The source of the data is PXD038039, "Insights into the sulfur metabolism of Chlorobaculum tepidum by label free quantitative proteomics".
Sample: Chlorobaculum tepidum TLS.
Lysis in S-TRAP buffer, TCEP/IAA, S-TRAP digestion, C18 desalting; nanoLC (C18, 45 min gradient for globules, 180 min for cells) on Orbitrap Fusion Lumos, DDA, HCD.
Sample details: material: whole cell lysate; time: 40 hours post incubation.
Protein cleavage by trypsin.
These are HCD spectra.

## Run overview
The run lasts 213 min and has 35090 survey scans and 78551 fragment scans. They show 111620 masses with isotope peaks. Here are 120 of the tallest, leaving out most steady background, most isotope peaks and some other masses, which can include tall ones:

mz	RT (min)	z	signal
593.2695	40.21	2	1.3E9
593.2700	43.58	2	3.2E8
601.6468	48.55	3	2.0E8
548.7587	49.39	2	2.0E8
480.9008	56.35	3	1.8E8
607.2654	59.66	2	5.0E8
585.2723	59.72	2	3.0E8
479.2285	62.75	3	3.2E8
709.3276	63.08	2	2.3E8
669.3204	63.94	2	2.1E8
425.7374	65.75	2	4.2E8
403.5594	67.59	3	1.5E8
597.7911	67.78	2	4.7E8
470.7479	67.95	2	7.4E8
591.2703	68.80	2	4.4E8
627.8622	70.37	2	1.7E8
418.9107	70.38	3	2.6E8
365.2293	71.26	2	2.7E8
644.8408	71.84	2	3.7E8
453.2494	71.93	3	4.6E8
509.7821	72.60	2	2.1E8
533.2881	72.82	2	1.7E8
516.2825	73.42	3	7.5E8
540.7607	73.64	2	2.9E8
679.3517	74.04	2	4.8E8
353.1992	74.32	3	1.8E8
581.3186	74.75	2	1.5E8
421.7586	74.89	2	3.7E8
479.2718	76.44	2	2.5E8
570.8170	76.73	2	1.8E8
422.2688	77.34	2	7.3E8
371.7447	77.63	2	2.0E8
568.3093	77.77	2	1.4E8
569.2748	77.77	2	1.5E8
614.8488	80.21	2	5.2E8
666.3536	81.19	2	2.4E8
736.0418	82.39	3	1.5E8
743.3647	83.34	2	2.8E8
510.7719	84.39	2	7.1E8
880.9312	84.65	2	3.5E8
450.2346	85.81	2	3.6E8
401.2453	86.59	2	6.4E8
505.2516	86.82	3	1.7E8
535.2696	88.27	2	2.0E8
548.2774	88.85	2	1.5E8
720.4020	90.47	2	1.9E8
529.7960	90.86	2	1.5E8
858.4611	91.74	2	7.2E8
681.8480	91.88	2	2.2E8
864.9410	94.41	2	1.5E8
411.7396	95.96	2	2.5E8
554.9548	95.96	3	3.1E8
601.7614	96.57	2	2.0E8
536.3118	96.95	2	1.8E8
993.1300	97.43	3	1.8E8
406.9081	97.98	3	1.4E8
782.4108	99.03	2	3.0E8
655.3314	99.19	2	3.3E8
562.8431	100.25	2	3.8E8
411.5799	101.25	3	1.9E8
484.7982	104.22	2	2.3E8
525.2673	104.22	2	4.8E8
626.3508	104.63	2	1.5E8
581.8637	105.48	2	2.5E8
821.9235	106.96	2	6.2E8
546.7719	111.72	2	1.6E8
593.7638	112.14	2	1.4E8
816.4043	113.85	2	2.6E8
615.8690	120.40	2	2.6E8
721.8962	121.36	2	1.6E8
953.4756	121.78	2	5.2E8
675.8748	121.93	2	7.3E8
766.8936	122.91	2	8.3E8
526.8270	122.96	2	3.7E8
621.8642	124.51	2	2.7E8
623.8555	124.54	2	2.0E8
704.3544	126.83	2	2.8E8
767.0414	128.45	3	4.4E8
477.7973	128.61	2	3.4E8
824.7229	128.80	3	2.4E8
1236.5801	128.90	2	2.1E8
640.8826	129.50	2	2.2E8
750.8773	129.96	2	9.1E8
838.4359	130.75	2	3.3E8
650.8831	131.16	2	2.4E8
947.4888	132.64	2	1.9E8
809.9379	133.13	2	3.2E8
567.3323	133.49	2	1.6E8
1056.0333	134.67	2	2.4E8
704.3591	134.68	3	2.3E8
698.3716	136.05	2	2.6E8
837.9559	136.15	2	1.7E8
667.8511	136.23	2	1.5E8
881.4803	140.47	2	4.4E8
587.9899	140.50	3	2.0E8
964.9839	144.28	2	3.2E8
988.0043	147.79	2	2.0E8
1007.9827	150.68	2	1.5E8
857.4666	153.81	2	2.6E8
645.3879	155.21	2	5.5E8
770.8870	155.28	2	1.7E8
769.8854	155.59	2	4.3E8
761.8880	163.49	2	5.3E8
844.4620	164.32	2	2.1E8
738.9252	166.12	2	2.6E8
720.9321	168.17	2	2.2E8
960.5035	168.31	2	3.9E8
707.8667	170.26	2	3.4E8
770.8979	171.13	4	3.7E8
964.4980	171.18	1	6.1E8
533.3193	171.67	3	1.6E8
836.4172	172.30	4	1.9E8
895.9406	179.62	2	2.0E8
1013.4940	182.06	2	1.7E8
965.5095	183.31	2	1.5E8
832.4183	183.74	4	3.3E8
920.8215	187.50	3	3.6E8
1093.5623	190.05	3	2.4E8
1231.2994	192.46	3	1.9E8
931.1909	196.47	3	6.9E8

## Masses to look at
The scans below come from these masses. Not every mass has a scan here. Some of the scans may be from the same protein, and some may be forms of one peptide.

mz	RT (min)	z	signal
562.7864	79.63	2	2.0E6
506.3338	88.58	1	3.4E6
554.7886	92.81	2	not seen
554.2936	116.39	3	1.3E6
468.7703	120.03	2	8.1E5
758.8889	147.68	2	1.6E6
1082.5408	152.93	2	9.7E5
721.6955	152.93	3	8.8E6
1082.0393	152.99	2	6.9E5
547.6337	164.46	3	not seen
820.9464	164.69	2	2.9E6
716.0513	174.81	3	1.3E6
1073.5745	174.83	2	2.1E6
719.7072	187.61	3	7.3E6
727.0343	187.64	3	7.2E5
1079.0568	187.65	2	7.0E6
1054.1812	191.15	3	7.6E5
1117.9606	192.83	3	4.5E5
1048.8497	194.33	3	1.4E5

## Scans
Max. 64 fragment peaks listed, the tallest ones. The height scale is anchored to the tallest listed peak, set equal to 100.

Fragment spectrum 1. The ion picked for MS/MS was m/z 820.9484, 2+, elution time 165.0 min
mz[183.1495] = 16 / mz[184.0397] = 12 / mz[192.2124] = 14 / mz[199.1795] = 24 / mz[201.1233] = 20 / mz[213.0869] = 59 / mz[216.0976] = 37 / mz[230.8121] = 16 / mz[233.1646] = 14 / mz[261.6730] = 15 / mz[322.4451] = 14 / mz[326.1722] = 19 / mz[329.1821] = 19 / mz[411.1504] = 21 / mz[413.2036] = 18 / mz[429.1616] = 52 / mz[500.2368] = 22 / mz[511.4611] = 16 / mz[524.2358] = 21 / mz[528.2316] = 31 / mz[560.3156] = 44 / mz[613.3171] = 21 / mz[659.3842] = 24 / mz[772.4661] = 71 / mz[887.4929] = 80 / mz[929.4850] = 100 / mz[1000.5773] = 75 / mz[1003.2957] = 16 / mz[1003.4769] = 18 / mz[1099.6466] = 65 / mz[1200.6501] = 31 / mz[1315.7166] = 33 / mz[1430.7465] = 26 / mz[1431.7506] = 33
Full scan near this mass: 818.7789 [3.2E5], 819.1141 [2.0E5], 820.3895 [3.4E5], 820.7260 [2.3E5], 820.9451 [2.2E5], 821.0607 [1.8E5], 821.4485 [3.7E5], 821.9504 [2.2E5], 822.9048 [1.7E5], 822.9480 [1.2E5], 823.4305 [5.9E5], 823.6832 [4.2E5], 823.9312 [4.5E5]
Peak labels: 560.32 is y5, 659.38 is y6 +V, 772.47 is y7 +L, 887.49 is y8 +D, 1000.58 is y9 +L, 1099.65 is y10 +V, 1315.72 is y12 +SE, 1430.75 is y13 +D, 326.17 is b3 +LPD, 413.20 is b4 +S, 524.24 is b5-H2O, 183.15 is a2, 201.12 is internal-SL, 213.09 is internal-PD, 429.16 is internal-PDSE, 528.23 is internal-PDSEV, 1431.75 is y13 13C
Candidates, best first:
  LPDSEVLDLVSLANR, 99%
Protein: Biotin synthase (bioB, Q8KGB6)

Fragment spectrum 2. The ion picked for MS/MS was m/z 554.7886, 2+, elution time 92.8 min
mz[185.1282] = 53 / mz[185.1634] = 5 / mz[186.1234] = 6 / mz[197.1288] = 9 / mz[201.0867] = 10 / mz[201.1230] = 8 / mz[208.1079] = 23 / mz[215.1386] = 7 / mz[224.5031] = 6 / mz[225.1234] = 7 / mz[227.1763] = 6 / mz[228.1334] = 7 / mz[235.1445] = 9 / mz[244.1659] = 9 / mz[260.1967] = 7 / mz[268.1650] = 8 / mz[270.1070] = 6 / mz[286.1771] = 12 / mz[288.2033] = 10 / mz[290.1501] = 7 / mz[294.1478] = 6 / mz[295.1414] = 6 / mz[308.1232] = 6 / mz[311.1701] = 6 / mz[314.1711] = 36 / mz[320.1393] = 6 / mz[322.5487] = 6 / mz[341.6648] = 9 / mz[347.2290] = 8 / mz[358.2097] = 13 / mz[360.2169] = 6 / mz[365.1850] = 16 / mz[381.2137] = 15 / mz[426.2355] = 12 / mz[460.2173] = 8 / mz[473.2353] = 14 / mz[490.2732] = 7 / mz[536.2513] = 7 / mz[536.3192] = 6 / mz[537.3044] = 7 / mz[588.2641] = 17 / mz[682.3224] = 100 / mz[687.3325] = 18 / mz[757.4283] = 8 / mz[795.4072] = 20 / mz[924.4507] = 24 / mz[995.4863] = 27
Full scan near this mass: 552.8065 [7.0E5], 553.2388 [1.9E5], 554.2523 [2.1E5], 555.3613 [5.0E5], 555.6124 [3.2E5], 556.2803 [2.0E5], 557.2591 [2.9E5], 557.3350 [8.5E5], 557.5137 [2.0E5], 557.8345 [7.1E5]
Peak labels: 365.19 is y3 +SMK, 682.32 is y6 +PGY, 341.66 is y6 2+, 795.41 is y7 +L, 924.45 is y8 +E, 995.49 is y9 +A, 185.13 is b2 +IA, 314.17 is b3 +E, 286.18 is a3, 201.09 is internal-AE, 268.17 is internal-LPG, 308.12 is internal-GYS
Candidates, best first:
  IAELPGYSMK, 99%
Protein: Probable glycine dehydrogenase (decarboxylating) subunit 1 (gcvPA, Q8KC05)

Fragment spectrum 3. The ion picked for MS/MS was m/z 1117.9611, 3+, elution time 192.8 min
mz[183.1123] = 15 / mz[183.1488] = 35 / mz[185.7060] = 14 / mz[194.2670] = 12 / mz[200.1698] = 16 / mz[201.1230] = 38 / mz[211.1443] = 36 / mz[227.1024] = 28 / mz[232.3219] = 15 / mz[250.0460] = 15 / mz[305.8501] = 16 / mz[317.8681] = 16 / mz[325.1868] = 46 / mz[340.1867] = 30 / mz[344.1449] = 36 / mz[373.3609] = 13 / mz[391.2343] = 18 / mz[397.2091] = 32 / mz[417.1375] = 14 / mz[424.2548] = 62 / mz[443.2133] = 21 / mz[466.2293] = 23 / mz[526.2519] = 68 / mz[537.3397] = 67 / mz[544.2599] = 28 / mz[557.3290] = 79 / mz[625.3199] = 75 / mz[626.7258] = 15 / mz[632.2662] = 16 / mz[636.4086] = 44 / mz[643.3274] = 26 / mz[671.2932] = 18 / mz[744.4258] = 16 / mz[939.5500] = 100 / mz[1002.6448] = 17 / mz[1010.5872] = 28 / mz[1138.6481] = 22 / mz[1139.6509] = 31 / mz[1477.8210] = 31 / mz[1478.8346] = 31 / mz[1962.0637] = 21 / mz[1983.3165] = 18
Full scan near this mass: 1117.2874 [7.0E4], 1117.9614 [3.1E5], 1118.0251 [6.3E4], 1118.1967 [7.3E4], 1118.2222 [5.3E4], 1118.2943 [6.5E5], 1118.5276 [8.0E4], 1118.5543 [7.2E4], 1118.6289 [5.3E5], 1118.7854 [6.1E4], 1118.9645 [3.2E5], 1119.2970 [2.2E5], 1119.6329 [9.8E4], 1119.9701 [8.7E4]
Peak labels: 557.33 is y5, 939.55 is y9, 1010.59 is y10 +A, 1138.65 is y12 +GA, 1477.82 is y15 +PLE, 344.14 is b3 +DLD, 443.21 is b4 +V, 544.26 is b5 +T, 643.33 is b6 +V, 526.25 is b5-H2O, 625.32 is b6-H2O, 201.12 is a2, 183.15 is internal-IP-CO, 211.14 is internal-IP, 227.10 is internal-PE, 325.19 is internal-PLN, 340.19 is internal-PLE, 397.21 is internal-PLEG, 424.25 is internal-PLNV, 537.34 is internal-PLNVL, 636.41 is internal-PLNVLV, 1478.83 is y15 13C
Candidates, best first:
  DLDVTVIPLNVLVPIDGTPLEGAAPVSVPEIAK, 90%
Protein: Biotin synthase (bioB, Q8KGB6)

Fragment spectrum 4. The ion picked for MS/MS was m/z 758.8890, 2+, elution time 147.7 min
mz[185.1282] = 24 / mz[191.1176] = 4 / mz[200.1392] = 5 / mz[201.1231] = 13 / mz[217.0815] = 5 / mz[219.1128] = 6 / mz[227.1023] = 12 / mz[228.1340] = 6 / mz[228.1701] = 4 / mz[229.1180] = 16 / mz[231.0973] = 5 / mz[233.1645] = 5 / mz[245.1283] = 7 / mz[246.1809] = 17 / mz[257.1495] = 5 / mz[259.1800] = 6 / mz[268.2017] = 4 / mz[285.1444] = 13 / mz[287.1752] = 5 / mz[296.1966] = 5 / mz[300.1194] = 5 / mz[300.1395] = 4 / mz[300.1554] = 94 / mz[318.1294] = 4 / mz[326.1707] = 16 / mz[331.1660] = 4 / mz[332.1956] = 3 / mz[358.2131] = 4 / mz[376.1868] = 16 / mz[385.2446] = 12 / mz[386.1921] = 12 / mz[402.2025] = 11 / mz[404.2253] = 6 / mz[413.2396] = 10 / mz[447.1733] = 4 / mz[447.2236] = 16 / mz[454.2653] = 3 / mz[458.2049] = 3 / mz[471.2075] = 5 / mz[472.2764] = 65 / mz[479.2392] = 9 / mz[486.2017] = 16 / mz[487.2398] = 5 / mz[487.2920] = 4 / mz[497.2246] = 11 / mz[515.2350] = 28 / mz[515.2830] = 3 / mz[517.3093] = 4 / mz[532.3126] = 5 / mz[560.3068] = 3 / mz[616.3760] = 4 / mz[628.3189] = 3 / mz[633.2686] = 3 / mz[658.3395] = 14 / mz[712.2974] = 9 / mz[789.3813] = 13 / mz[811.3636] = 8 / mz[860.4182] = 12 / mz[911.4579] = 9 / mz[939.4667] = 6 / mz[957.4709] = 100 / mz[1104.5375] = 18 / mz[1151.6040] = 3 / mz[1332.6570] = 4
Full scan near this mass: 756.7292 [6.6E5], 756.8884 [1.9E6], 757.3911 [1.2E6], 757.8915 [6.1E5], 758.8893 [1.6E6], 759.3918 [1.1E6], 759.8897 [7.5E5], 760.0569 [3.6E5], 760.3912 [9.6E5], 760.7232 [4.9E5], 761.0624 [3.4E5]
Peak labels: 246.18 is y2 +VK, 472.28 is y4 +PE, 658.34 is y6 +GE, 789.38 is y7 +M, 860.42 is y8 +A, 957.47 is y9 +P, 479.24 is y9 2+, 1104.54 is y10 +F, 1332.66 is y12 +DL, 185.13 is b2 +AL, 300.16 is b3 +D, 413.24 is b4 +L, 560.31 is b5 +F, 228.17 is y2-H2O, 454.27 is y4-H2O, 386.19 is y7-H2O 2+, 939.47 is y9-H2O, 385.24 is a4, 532.31 is a5, 201.12 is internal-LD-CO, 227.10 is internal-EP, 229.12 is internal-LD, 245.13 is internal-FP, 300.14 is internal-PAM, 326.17 is internal-PEV, 358.21 is internal-LFP, 376.19 is internal-DLF, 486.20 is internal-PAMGE
Candidates, best first:
  ALDLFPAMGEPEVK, 99%
Protein: Probable glycine dehydrogenase (decarboxylating) subunit 1 (gcvPA, Q8KC05)
Apparently also in the isolation window: RPDLNSIDLEGATQM[Oxidation]VIGTAR, 3+, precursor 758.39. Ions: 404.23 is y4, 517.31 is y5, 616.38 is y6, 911.46 is b8

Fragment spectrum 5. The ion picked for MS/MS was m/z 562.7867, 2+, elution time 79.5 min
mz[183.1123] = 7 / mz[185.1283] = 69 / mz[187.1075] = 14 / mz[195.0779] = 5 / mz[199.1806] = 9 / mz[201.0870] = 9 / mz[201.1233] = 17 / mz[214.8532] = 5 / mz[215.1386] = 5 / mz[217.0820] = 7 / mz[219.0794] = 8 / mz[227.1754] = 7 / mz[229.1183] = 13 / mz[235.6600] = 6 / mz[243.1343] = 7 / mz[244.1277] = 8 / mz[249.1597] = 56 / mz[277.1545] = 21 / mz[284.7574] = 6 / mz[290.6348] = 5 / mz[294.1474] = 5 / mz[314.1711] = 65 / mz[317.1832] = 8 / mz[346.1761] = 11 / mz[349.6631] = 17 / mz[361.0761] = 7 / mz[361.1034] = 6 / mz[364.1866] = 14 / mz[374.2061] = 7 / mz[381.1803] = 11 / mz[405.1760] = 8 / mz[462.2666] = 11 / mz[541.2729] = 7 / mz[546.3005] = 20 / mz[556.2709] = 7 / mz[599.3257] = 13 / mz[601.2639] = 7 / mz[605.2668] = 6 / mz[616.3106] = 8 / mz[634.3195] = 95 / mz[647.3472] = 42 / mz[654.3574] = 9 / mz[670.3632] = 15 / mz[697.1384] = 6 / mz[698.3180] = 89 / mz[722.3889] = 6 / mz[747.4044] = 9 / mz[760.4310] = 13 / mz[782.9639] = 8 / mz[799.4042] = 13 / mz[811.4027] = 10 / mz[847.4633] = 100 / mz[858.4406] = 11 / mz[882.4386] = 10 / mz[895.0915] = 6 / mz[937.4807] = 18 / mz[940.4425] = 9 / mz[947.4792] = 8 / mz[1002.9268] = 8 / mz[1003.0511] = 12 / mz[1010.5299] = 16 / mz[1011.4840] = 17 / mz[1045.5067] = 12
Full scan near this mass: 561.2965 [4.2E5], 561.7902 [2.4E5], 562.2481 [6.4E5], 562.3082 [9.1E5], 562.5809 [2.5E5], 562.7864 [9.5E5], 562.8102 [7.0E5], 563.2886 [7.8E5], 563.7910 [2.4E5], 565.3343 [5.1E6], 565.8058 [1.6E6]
Against scan 2, the neutral mass is about 16.00 Da heavier. The peaks in common include that scan's b2 and b3. Moved by the same mass, divided by the ion's charge: that scan's y3 to 381.18, y6 to 698.32, y6 2+ to 349.66, y7 to 811.40, y8 to 940.44.
Peak labels: 294.15 is y2 +M[Oxidation]K, 381.18 is y3 +S, 601.26 is y5 +GY, 698.32 is y6 +P, 349.66 is y6 2+, 811.40 is y7 +L, 940.44 is y8 +E, 1011.48 is y9 +A, 185.13 is b2 +IA, 314.17 is b3 +E, 317.18 is y3-CH4SO, 634.32 is y6-CH4SO, 747.40 is y7-CH4SO, 947.48 is y9-CH4SO, 405.18 is internal-PGYS
Candidates, best first:
  IAELPGYSM[Oxidation]K, 99%
Protein: Probable glycine dehydrogenase (decarboxylating) subunit 1 (gcvPA, Q8KC05)
Apparently also in the isolation window: LYSLTGQSVR, 2+, precursor 562.31. Ions: 277.15 is b2, 364.19 is b3, 546.30 is y5, 647.35 is y6, 760.43 is y7, 847.46 is y8, 1010.53 is y9

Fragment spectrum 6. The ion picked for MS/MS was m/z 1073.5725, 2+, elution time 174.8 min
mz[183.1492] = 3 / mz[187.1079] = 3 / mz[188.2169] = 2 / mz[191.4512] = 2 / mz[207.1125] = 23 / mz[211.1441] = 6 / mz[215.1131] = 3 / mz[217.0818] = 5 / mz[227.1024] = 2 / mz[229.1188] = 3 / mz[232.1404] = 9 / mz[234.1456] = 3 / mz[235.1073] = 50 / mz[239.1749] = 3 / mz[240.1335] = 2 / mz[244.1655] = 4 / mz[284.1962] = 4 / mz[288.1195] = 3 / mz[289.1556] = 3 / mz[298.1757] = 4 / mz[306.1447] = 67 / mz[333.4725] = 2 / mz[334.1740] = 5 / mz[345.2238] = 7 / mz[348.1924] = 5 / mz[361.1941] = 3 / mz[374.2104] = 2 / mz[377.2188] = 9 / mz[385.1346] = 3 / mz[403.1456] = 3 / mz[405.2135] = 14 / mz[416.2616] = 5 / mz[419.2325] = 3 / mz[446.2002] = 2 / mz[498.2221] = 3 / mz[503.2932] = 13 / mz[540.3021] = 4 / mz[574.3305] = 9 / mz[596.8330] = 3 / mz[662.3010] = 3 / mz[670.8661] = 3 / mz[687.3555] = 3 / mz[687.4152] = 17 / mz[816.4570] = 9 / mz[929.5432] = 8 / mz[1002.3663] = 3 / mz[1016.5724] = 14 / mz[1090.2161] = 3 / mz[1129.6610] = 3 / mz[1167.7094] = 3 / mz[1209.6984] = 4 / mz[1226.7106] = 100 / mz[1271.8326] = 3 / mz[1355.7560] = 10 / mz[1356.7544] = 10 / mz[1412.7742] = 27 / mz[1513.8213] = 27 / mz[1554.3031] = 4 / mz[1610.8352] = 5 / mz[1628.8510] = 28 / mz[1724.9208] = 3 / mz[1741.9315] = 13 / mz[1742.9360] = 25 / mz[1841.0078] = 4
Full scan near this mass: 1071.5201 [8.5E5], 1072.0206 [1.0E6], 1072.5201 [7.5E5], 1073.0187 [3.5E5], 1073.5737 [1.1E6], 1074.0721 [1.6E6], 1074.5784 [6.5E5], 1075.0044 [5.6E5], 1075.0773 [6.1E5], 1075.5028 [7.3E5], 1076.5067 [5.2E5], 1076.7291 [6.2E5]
Peak labels: 232.14 is y2 +GR, 345.22 is y3 +L, 416.26 is y4 +A, 503.29 is y5 +S, 574.33 is y6 +A, 687.42 is y7 +L, 816.46 is y8 +E, 929.54 is y9 +L, 1016.57 is y10 +S, 1129.66 is y11 +L, 1226.71 is y12 +P, 1355.76 is y13 +E, 1412.77 is y14 +G, 1513.82 is y15 +T, 1628.85 is y16 +D, 1741.93 is y17 +L, 1841.01 is y18 +V, 235.11 is b2 +AY, 306.14 is b3 +A, 405.21 is b4 +V, 215.11 is y2-NH3, 1610.84 is y16-H2O, 1724.92 is y17-NH3, 207.11 is a2, 377.22 is a4, 183.15 is internal-PL-CO, 211.14 is internal-PL, 217.08 is internal-DT, 227.10 is internal-EP, 229.12 is internal-LD, 284.20 is internal-AVL, 288.12 is internal-TGE, 298.18 is internal-PLS, 334.17 is internal-YAV, 403.15 is internal-DTGE, 540.30 is internal-PLSLE, 1356.75 is y13 13C, 1742.94 is y17 13C
Candidates, best first:
  AYAVLDTGEPLSLELASALGR, 99%
Protein: Biotin synthase (bioB, Q8KGB6)

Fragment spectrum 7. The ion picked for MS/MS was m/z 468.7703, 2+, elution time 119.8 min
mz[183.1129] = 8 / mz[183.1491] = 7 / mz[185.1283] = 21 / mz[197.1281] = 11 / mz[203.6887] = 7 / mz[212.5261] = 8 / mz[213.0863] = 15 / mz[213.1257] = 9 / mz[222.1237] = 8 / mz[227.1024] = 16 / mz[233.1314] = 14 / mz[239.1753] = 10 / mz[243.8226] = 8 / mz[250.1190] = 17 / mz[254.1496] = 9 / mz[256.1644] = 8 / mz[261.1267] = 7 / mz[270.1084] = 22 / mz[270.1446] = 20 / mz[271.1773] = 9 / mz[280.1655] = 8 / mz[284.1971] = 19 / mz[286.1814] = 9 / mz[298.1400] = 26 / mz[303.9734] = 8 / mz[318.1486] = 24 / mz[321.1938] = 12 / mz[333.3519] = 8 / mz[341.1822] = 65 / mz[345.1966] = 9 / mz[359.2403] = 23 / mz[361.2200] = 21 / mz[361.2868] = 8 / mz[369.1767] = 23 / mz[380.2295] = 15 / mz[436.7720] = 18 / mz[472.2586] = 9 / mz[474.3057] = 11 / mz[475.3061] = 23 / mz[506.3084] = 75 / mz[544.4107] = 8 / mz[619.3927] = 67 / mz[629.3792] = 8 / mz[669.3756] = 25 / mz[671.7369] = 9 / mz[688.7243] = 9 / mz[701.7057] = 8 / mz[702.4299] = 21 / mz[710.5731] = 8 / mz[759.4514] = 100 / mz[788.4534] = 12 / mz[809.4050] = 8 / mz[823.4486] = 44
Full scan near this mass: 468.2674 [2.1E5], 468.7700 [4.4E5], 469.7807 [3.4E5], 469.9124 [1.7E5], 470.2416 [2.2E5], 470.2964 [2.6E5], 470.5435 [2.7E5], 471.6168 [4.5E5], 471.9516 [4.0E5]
Peak labels: 359.24 is y3 +ALR, 506.31 is y4 +F, 619.39 is y5 +I, 823.45 is y7 +GM[Oxidation], 318.15 is b3 +IGM[Oxidation], 271.18 is y2-NH3, 702.43 is y6-CH4SO, 759.45 is y7-CH4SO, 254.15 is b3-CH4SO, 436.77 is parent-CH4SO 2+
Candidates, best first:
  IGM[Oxidation]IFALR, 99%
Protein: Biotin synthase (bioB, Q8KGB6)

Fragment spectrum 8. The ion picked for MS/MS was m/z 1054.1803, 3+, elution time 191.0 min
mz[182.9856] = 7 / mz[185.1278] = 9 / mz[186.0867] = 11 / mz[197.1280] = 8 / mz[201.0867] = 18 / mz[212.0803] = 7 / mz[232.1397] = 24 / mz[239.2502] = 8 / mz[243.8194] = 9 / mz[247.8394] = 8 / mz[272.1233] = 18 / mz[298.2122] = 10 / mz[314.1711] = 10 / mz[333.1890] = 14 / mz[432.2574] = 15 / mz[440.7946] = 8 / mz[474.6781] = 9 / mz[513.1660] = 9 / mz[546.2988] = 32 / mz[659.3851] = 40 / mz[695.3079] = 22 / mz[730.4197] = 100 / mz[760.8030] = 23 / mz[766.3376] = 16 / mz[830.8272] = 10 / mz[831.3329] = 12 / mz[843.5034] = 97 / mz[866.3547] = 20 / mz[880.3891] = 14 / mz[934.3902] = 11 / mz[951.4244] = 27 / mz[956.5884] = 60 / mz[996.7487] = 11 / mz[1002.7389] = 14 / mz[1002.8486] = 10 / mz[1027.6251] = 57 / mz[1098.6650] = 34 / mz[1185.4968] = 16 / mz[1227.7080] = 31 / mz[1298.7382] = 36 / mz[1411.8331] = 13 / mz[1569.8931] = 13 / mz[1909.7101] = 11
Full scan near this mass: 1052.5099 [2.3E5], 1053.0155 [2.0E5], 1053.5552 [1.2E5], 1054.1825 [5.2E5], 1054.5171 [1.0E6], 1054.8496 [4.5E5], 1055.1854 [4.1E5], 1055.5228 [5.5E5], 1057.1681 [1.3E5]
Peak labels: 232.14 is y2 +GR, 333.19 is y3 +T, 432.26 is y4 +V, 546.30 is y5 +N, 659.39 is y6 +L, 730.42 is y7 +A, 843.50 is y8 +I, 956.59 is y9 +L, 1027.63 is y10 +A, 1098.67 is y11 +A, 1227.71 is y12 +E, 1298.74 is y13 +A, 1411.83 is y14 +L, 1569.89 is y16 +SA, 695.31 is b6, 766.34 is b7 +A, 880.39 is b8 +N, 951.42 is b9 +A, 1185.50 is b11 +SM[Oxidation], 934.39 is b9-NH3, 185.13 is internal-AL, 186.09 is internal-AN, 201.09 is internal-AE, 272.12 is internal-AEA, 298.21 is internal-ALI, 314.17 is internal-LAE, 513.17 is internal-SM[Oxidation]YD
Candidates, best first:
  LYGM[Oxidation]DVANASM[Oxidation]YDGASALAEAALIALNVTGR, 99%
Protein: Probable glycine dehydrogenase (decarboxylating) subunit 1 (gcvPA, Q8KC05)

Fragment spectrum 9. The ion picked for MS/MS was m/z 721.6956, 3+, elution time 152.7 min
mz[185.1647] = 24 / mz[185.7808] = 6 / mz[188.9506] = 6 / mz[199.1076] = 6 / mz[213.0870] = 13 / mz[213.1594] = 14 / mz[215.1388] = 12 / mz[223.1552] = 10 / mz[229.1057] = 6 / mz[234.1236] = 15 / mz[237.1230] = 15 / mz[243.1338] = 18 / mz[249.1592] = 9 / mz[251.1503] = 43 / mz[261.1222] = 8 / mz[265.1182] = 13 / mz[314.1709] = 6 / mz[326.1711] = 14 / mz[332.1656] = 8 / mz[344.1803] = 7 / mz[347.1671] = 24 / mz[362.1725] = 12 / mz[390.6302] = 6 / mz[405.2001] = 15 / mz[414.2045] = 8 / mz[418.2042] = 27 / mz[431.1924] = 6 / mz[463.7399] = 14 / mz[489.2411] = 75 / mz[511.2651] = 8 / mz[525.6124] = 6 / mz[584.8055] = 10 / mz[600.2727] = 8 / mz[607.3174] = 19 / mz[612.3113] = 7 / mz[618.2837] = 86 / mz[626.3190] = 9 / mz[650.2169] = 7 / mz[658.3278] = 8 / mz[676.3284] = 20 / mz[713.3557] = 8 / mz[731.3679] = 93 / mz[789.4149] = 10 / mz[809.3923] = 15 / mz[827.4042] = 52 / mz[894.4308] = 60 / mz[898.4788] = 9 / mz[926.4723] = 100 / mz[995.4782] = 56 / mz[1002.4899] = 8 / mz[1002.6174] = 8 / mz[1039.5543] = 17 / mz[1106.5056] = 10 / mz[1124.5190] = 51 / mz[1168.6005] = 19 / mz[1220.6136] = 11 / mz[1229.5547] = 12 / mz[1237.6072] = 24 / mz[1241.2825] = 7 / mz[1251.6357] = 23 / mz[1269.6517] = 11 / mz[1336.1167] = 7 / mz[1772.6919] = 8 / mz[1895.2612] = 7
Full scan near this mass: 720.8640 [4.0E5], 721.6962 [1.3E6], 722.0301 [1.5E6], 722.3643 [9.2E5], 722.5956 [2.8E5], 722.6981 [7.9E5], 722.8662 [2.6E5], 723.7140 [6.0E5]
Peak labels: 347.17 is y3 +GDR, 418.20 is y4 +A, 489.24 is y5 +A, 618.28 is y6 +E, 731.37 is y7 +L, 894.43 is y8 +Y, 995.48 is y9 +T, 1124.52 is y10 +E, 1237.61 is y11 +L, 251.15 is b2 +LH, 511.27 is b4 +PY, 612.31 is b5 +T, 827.40 is b7 +SQ, 414.20 is b7 2+, 926.47 is b8 +V, 463.74 is b8 2+, 1039.55 is b9 +L, 1168.60 is b10 +E, 584.81 is b10 2+, 1269.65 is b11 +T, 600.27 is y6-H2O, 713.36 is y7-H2O, 1106.51 is y10-H2O, 809.39 is b7-H2O, 405.20 is b7-H2O 2+, 1251.64 is b11-H2O, 626.32 is b11-H2O 2+, 223.16 is a2, 898.48 is a8, 185.16 is internal-VL-CO, 213.16 is internal-VL, 215.14 is internal-LE-CO, 237.12 is internal-YT-CO, 243.13 is internal-LE, 261.12 is internal-PY, 265.12 is internal-YT, 314.17 is internal-LEA, 326.17 is internal-LET-H2O, 344.18 is internal-LET, 362.17 is internal-PYT, 676.33 is internal-PYTSQV
Candidates, best first:
  LHPYTSQVLETYLEAAGDR, 99%
Protein: Probable glycine dehydrogenase (decarboxylating) subunit 1 (gcvPA, Q8KC05)

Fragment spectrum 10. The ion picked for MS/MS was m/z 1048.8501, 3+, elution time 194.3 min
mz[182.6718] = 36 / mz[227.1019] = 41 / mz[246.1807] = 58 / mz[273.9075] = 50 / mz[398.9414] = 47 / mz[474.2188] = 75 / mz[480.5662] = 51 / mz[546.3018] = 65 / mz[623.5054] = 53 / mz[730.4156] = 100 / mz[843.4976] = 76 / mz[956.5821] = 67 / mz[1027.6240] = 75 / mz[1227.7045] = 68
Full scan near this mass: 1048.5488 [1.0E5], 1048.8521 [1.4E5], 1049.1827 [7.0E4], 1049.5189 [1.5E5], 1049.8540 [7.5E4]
Peak labels: 546.30 is y5, 730.42 is y7 +AL, 843.50 is y8 +I, 956.58 is y9 +L, 1027.62 is y10 +A, 1227.70 is y12 +EA
Candidates, best first:
  LYGM[Oxidation]DVANASMYDGASALAEAALIALNVTGR, 35%
  LYGMDVANASM[Oxidation]YDGASALAEAALIALNVTGR, 25%
Protein: Probable glycine dehydrogenase (decarboxylating) subunit 1 (gcvPA, Q8KC05), if the peptide is right

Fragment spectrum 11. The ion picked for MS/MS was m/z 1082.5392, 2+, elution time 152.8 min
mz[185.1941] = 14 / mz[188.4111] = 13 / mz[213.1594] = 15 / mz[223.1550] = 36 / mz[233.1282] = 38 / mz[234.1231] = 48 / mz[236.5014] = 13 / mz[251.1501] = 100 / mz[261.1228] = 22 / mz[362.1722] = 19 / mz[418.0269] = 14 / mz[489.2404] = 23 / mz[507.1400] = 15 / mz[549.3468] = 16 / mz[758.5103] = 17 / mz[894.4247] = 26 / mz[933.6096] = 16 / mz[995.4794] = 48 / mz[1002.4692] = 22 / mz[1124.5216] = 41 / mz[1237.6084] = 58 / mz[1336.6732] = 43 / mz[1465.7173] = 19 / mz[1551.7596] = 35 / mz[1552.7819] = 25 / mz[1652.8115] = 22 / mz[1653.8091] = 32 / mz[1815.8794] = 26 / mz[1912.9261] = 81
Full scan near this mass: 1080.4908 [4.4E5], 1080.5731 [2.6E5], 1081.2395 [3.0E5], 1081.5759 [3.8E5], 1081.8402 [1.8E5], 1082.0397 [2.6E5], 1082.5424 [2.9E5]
Peak labels: 489.24 is y5, 894.42 is y8 +YLE, 995.48 is y9 +T, 1124.52 is y10 +E, 1237.61 is y11 +L, 1336.67 is y12 +V, 1551.76 is y14 +SQ, 1652.81 is y15 +T, 1815.88 is y16 +Y, 1912.93 is y17 +P, 251.15 is b2 +LH, 223.16 is a2, 213.16 is internal-VL, 233.13 is internal-PY-CO, 261.12 is internal-PY, 362.17 is internal-PYT, 1653.81 is y15 13C
Candidates, best first:
  LHPYTSQVLETYLEAAGDR with an M+1 precursor, 99%
Protein: Probable glycine dehydrogenase (decarboxylating) subunit 1 (gcvPA, Q8KC05)

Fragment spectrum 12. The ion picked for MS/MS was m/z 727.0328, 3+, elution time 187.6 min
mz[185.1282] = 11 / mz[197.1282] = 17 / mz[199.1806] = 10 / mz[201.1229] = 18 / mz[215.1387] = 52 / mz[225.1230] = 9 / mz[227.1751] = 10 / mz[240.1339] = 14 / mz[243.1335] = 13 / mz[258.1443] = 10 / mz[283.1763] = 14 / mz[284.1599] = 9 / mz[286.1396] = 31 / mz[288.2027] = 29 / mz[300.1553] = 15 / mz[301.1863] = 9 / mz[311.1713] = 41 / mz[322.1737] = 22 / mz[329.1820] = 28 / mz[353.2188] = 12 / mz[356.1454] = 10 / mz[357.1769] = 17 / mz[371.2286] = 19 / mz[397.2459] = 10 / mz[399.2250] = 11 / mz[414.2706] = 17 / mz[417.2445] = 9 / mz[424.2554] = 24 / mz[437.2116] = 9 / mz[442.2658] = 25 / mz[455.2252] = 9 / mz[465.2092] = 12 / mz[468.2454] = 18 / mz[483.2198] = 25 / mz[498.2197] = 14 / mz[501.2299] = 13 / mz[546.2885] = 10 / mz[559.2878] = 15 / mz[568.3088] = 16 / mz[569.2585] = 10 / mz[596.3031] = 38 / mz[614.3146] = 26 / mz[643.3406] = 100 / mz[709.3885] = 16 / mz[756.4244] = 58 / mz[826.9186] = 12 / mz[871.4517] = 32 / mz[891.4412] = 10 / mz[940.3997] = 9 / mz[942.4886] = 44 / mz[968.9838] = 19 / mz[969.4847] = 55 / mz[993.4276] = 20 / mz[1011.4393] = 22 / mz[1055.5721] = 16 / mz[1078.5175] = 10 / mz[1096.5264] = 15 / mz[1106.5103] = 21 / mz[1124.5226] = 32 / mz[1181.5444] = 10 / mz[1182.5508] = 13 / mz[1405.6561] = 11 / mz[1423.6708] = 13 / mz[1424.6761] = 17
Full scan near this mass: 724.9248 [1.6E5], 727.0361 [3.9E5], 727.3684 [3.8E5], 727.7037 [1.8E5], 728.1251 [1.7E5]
Peak labels: 288.20 is y2 +IR, 417.24 is y3 +E, 546.29 is y4 +E, 643.34 is y5 +P, 322.17 is y5 2+, 756.42 is y6 +I, 871.45 is y7 +D, 942.49 is y8 +A, 1055.57 is y9 +I, 968.98 is y17 2+, 243.13 is b2 +EI, 300.16 is b3 +G, 399.23 is b4 +V, 940.40 is b8, 1011.44 is b9 +A, 1124.52 is b10 +L, 1423.67 is b13 +IAD, 225.12 is b2-H2O, 993.43 is b9-H2O, 1106.51 is b10-H2O, 1405.66 is b13-H2O, 215.14 is a2, 371.23 is a4, 1096.53 is a10, 185.13 is internal-AL, 199.18 is internal-LI-CO, 227.18 is internal-LI, 286.14 is internal-GVE, 356.15 is internal-PEE, 483.22 is internal-FE[Cation:Na]AL, 1424.68 is b13 13C
Candidates, best first:
  EIGVENFEALIADIPEEIR + a sodium ion in place of a proton (+21.982 Da) (site open), 90%
Protein: Probable glycine dehydrogenase (decarboxylating) subunit 1 (gcvPA, Q8KC05)

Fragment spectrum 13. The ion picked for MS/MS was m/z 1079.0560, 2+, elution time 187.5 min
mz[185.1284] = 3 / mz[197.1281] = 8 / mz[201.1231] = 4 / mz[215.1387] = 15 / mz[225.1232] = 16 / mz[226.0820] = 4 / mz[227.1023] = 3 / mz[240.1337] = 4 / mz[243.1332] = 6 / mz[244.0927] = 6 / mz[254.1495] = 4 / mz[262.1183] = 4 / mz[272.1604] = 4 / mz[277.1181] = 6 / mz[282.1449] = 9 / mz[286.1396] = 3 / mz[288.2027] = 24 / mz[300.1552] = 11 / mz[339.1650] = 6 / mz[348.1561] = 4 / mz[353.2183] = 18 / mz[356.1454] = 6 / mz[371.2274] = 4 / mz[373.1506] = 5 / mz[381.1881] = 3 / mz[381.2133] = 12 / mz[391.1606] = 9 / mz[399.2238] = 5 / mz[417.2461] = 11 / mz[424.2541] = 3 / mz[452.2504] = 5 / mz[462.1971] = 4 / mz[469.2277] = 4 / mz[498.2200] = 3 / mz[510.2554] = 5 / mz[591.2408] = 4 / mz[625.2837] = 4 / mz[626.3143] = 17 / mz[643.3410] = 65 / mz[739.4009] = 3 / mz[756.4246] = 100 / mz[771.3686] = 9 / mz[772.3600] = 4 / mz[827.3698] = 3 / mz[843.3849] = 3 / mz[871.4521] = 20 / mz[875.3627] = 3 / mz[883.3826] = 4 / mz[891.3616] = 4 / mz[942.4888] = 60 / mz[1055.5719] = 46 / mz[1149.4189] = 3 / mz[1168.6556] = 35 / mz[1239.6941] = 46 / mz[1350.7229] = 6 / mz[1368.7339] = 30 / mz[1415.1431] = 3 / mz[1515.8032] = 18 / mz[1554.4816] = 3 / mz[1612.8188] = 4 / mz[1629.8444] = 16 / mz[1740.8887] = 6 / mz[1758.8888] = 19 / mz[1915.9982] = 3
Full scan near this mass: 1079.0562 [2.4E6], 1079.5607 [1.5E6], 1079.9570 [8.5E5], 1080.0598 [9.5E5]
Against scan 12, this peptide measures about 21.98 Da lighter. Shared peaks include scan 12's b4, y2, y3, y5, y6, y7, y8 and y9.
Peak labels: 288.20 is y2 +IR, 417.25 is y3 +E, 643.34 is y5 +PE, 756.42 is y6 +I, 871.45 is y7 +D, 942.49 is y8 +A, 1055.57 is y9 +I, 1168.66 is y10 +L, 1239.69 is y11 +A, 1368.73 is y12 +E, 1515.80 is y13 +F, 1629.84 is y14 +N, 1758.89 is y15 +E, 243.13 is b2 +EI, 300.16 is b3 +G, 399.22 is b4 +V, 626.31 is y5-NH3, 739.40 is y6-NH3, 1350.72 is y12-H2O, 1612.82 is y14-NH3, 225.12 is b2-H2O, 282.14 is b3-H2O, 381.21 is b4-H2O, 510.26 is b5-H2O, 625.28 is b6-NH3, 771.37 is b7-H2O, 215.14 is a2, 272.16 is a3, 371.23 is a4, 185.13 is internal-AL, 226.08 is internal-EN-H2O, 227.10 is internal-PE, 244.09 is internal-EN, 262.12 is internal-NF, 277.12 is internal-FE, 286.14 is internal-GVE, 348.16 is internal-FEA, 356.15 is internal-PEE, 373.15 is internal-ENF-H2O, 391.16 is internal-ENF, 462.20 is internal-NFEA, 469.23 is internal-IPEE
Candidates, best first:
  EIGVENFEALIADIPEEIR, 99%
Protein: Probable glycine dehydrogenase (decarboxylating) subunit 1 (gcvPA, Q8KC05)

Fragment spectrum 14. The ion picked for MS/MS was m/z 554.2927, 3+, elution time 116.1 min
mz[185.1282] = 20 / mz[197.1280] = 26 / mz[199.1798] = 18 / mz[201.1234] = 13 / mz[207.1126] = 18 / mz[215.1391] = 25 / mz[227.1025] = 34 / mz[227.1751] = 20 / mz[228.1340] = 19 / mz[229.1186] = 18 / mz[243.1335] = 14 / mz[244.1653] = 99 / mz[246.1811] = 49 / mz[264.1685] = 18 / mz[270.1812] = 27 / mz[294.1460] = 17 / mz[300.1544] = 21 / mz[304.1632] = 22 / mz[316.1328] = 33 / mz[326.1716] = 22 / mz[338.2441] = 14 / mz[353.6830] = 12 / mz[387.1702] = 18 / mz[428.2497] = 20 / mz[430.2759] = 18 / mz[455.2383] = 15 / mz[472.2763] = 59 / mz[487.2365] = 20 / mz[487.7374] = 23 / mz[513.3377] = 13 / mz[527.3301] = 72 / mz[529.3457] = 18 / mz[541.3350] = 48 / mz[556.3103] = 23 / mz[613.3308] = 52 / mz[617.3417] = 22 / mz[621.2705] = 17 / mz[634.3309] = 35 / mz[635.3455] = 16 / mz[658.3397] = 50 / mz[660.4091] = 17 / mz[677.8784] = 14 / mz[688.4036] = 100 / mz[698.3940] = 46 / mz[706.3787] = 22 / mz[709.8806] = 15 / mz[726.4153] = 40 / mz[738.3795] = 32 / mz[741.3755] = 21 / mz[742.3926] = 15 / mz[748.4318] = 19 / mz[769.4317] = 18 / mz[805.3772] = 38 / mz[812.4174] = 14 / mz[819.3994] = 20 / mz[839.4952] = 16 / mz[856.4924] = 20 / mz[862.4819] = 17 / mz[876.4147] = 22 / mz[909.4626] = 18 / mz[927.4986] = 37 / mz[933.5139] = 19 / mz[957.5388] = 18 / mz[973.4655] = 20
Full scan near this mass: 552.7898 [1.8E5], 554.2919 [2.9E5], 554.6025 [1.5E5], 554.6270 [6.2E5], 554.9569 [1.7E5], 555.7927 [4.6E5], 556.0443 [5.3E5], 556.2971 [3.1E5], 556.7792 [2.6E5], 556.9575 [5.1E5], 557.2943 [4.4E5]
Compared with scan 4, the neutral mass is about 144.09 Da heavier. The peaks in common include scan 4's y2, y4 and y6.
Peak labels: 246.18 is y2 +VK, 472.28 is y4 +PE, 658.34 is y6 +GE, 805.38 is y7 +M[Oxidation], 876.41 is y8 +A, 973.47 is y9 +P, 487.24 is y9 2+, 428.25 is b4, 541.34 is b5 +L, 688.40 is b6 +F, 856.49 is b8 +PA, 741.38 is y7-CH4SO, 812.42 is y8-CH4SO, 909.46 is y9-CH4SO, 455.24 is y9-CH4SO 2+, 513.34 is a5, 660.41 is a6, 300.15 is internal-ALD, 316.13 is internal-PAM[Oxidation], 326.17 is internal-PEV, 487.74 is y9 2+ 13C
Candidates, best first:
  KALDLFPAM[Oxidation]GEPEVK, 99%
Protein: Probable glycine dehydrogenase (decarboxylating) subunit 1 (gcvPA, Q8KC05)
Apparently also in the isolation window: GVLLLGPPGTGK, 2+, precursor 554.84. Ions: 270.18 is b3, 556.31 is y6, 613.33 is y7, 726.42 is y8, 839.50 is y9

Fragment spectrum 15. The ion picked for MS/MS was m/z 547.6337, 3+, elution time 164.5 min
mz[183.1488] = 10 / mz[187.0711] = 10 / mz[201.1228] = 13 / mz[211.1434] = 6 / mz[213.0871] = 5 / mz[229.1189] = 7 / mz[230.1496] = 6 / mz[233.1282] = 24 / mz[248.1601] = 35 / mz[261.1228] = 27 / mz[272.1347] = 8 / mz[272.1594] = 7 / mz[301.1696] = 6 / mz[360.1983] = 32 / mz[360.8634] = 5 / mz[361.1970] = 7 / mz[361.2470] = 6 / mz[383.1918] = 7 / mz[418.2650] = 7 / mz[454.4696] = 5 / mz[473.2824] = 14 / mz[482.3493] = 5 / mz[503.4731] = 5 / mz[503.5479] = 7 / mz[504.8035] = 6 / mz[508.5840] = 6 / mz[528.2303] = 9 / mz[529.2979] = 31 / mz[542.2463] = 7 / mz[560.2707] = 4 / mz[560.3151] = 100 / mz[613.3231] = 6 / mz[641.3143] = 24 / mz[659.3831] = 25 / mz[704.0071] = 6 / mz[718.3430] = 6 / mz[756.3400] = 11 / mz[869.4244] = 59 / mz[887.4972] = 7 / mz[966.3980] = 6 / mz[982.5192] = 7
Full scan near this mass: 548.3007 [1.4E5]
The same neutral mass as scan 1, in a different charge state. The peaks in common include scan 1's y5, y6 and y8.
Peak labels: 360.20 is y3 +ANR, 473.28 is y4 +L, 560.32 is y5 +S, 659.38 is y6 +V, 887.50 is y8 +DL, 211.14 is b2 +LP, 542.25 is b5 +DSE, 641.31 is b6 +V, 869.42 is b8 +LD, 272.13 is y2-NH3, 183.15 is a2, 613.32 is a6, 201.12 is internal-SL, 213.09 is internal-PD, 229.12 is internal-EV, 272.16 is internal-SLA, 528.23 is internal-PDSEV
Candidates, best first:
  LPDSEVLDLVSLANR, 99%
Protein: Biotin synthase (bioB, Q8KGB6)

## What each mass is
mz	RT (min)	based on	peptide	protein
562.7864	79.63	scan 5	IAELPGYSM[Oxidation]K	gcvPA
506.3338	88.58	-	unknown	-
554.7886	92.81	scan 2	IAELPGYSMK	gcvPA
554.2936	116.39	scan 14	KALDLFPAM[Oxidation]GEPEVK	gcvPA
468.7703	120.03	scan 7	IGM[Oxidation]IFALR	bioB
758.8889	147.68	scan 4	ALDLFPAMGEPEVK	gcvPA
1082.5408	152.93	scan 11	LHPYTSQVLETYLEAAGDR with an M+1 precursor	gcvPA
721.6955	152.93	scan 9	LHPYTSQVLETYLEAAGDR	gcvPA
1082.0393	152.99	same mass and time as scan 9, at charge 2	LHPYTSQVLETYLEAAGDR	gcvPA
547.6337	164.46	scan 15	LPDSEVLDLVSLANR	bioB
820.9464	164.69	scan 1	LPDSEVLDLVSLANR	bioB
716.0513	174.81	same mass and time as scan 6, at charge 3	AYAVLDTGEPLSLELASALGR	bioB
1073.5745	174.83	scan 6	AYAVLDTGEPLSLELASALGR	bioB
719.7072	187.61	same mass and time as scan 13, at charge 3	EIGVENFEALIADIPEEIR	gcvPA
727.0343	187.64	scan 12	EIGVENFEALIADIPEEIR, carrying a sodium ion in place of a proton (+21.982 Da) at an undetermined site	gcvPA
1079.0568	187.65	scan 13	EIGVENFEALIADIPEEIR	gcvPA
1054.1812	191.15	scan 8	LYGM[Oxidation]DVANASM[Oxidation]YDGASALAEAALIALNVTGR	gcvPA
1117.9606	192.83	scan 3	DLDVTVIPLNVLVPIDGTPLEGAAPVSVPEIAK	bioB
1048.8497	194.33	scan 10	LYGM[Oxidation]DVANASMYDGASALAEAALIALNVTGR (only a guess)	gcvPA, if the peptide is right

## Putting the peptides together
- Scans 1, 3, 6, 7 and 15: 4 peptides of Biotin synthase (bioB, Q8KGB6). These scans cover residues 12-47 and 227-267 of its 333 residues.
- Scans 2, 4, 5, 8, 9, 11, 12, 13 and 14: 6 peptides of Probable glycine dehydrogenase (decarboxylating) subunit 1 (gcvPA, Q8KC05). These scans cover residues 17-35, 38-52, 123-153, 162-180 and 368-377 of its 444 residues. Scan 10 may belong here too.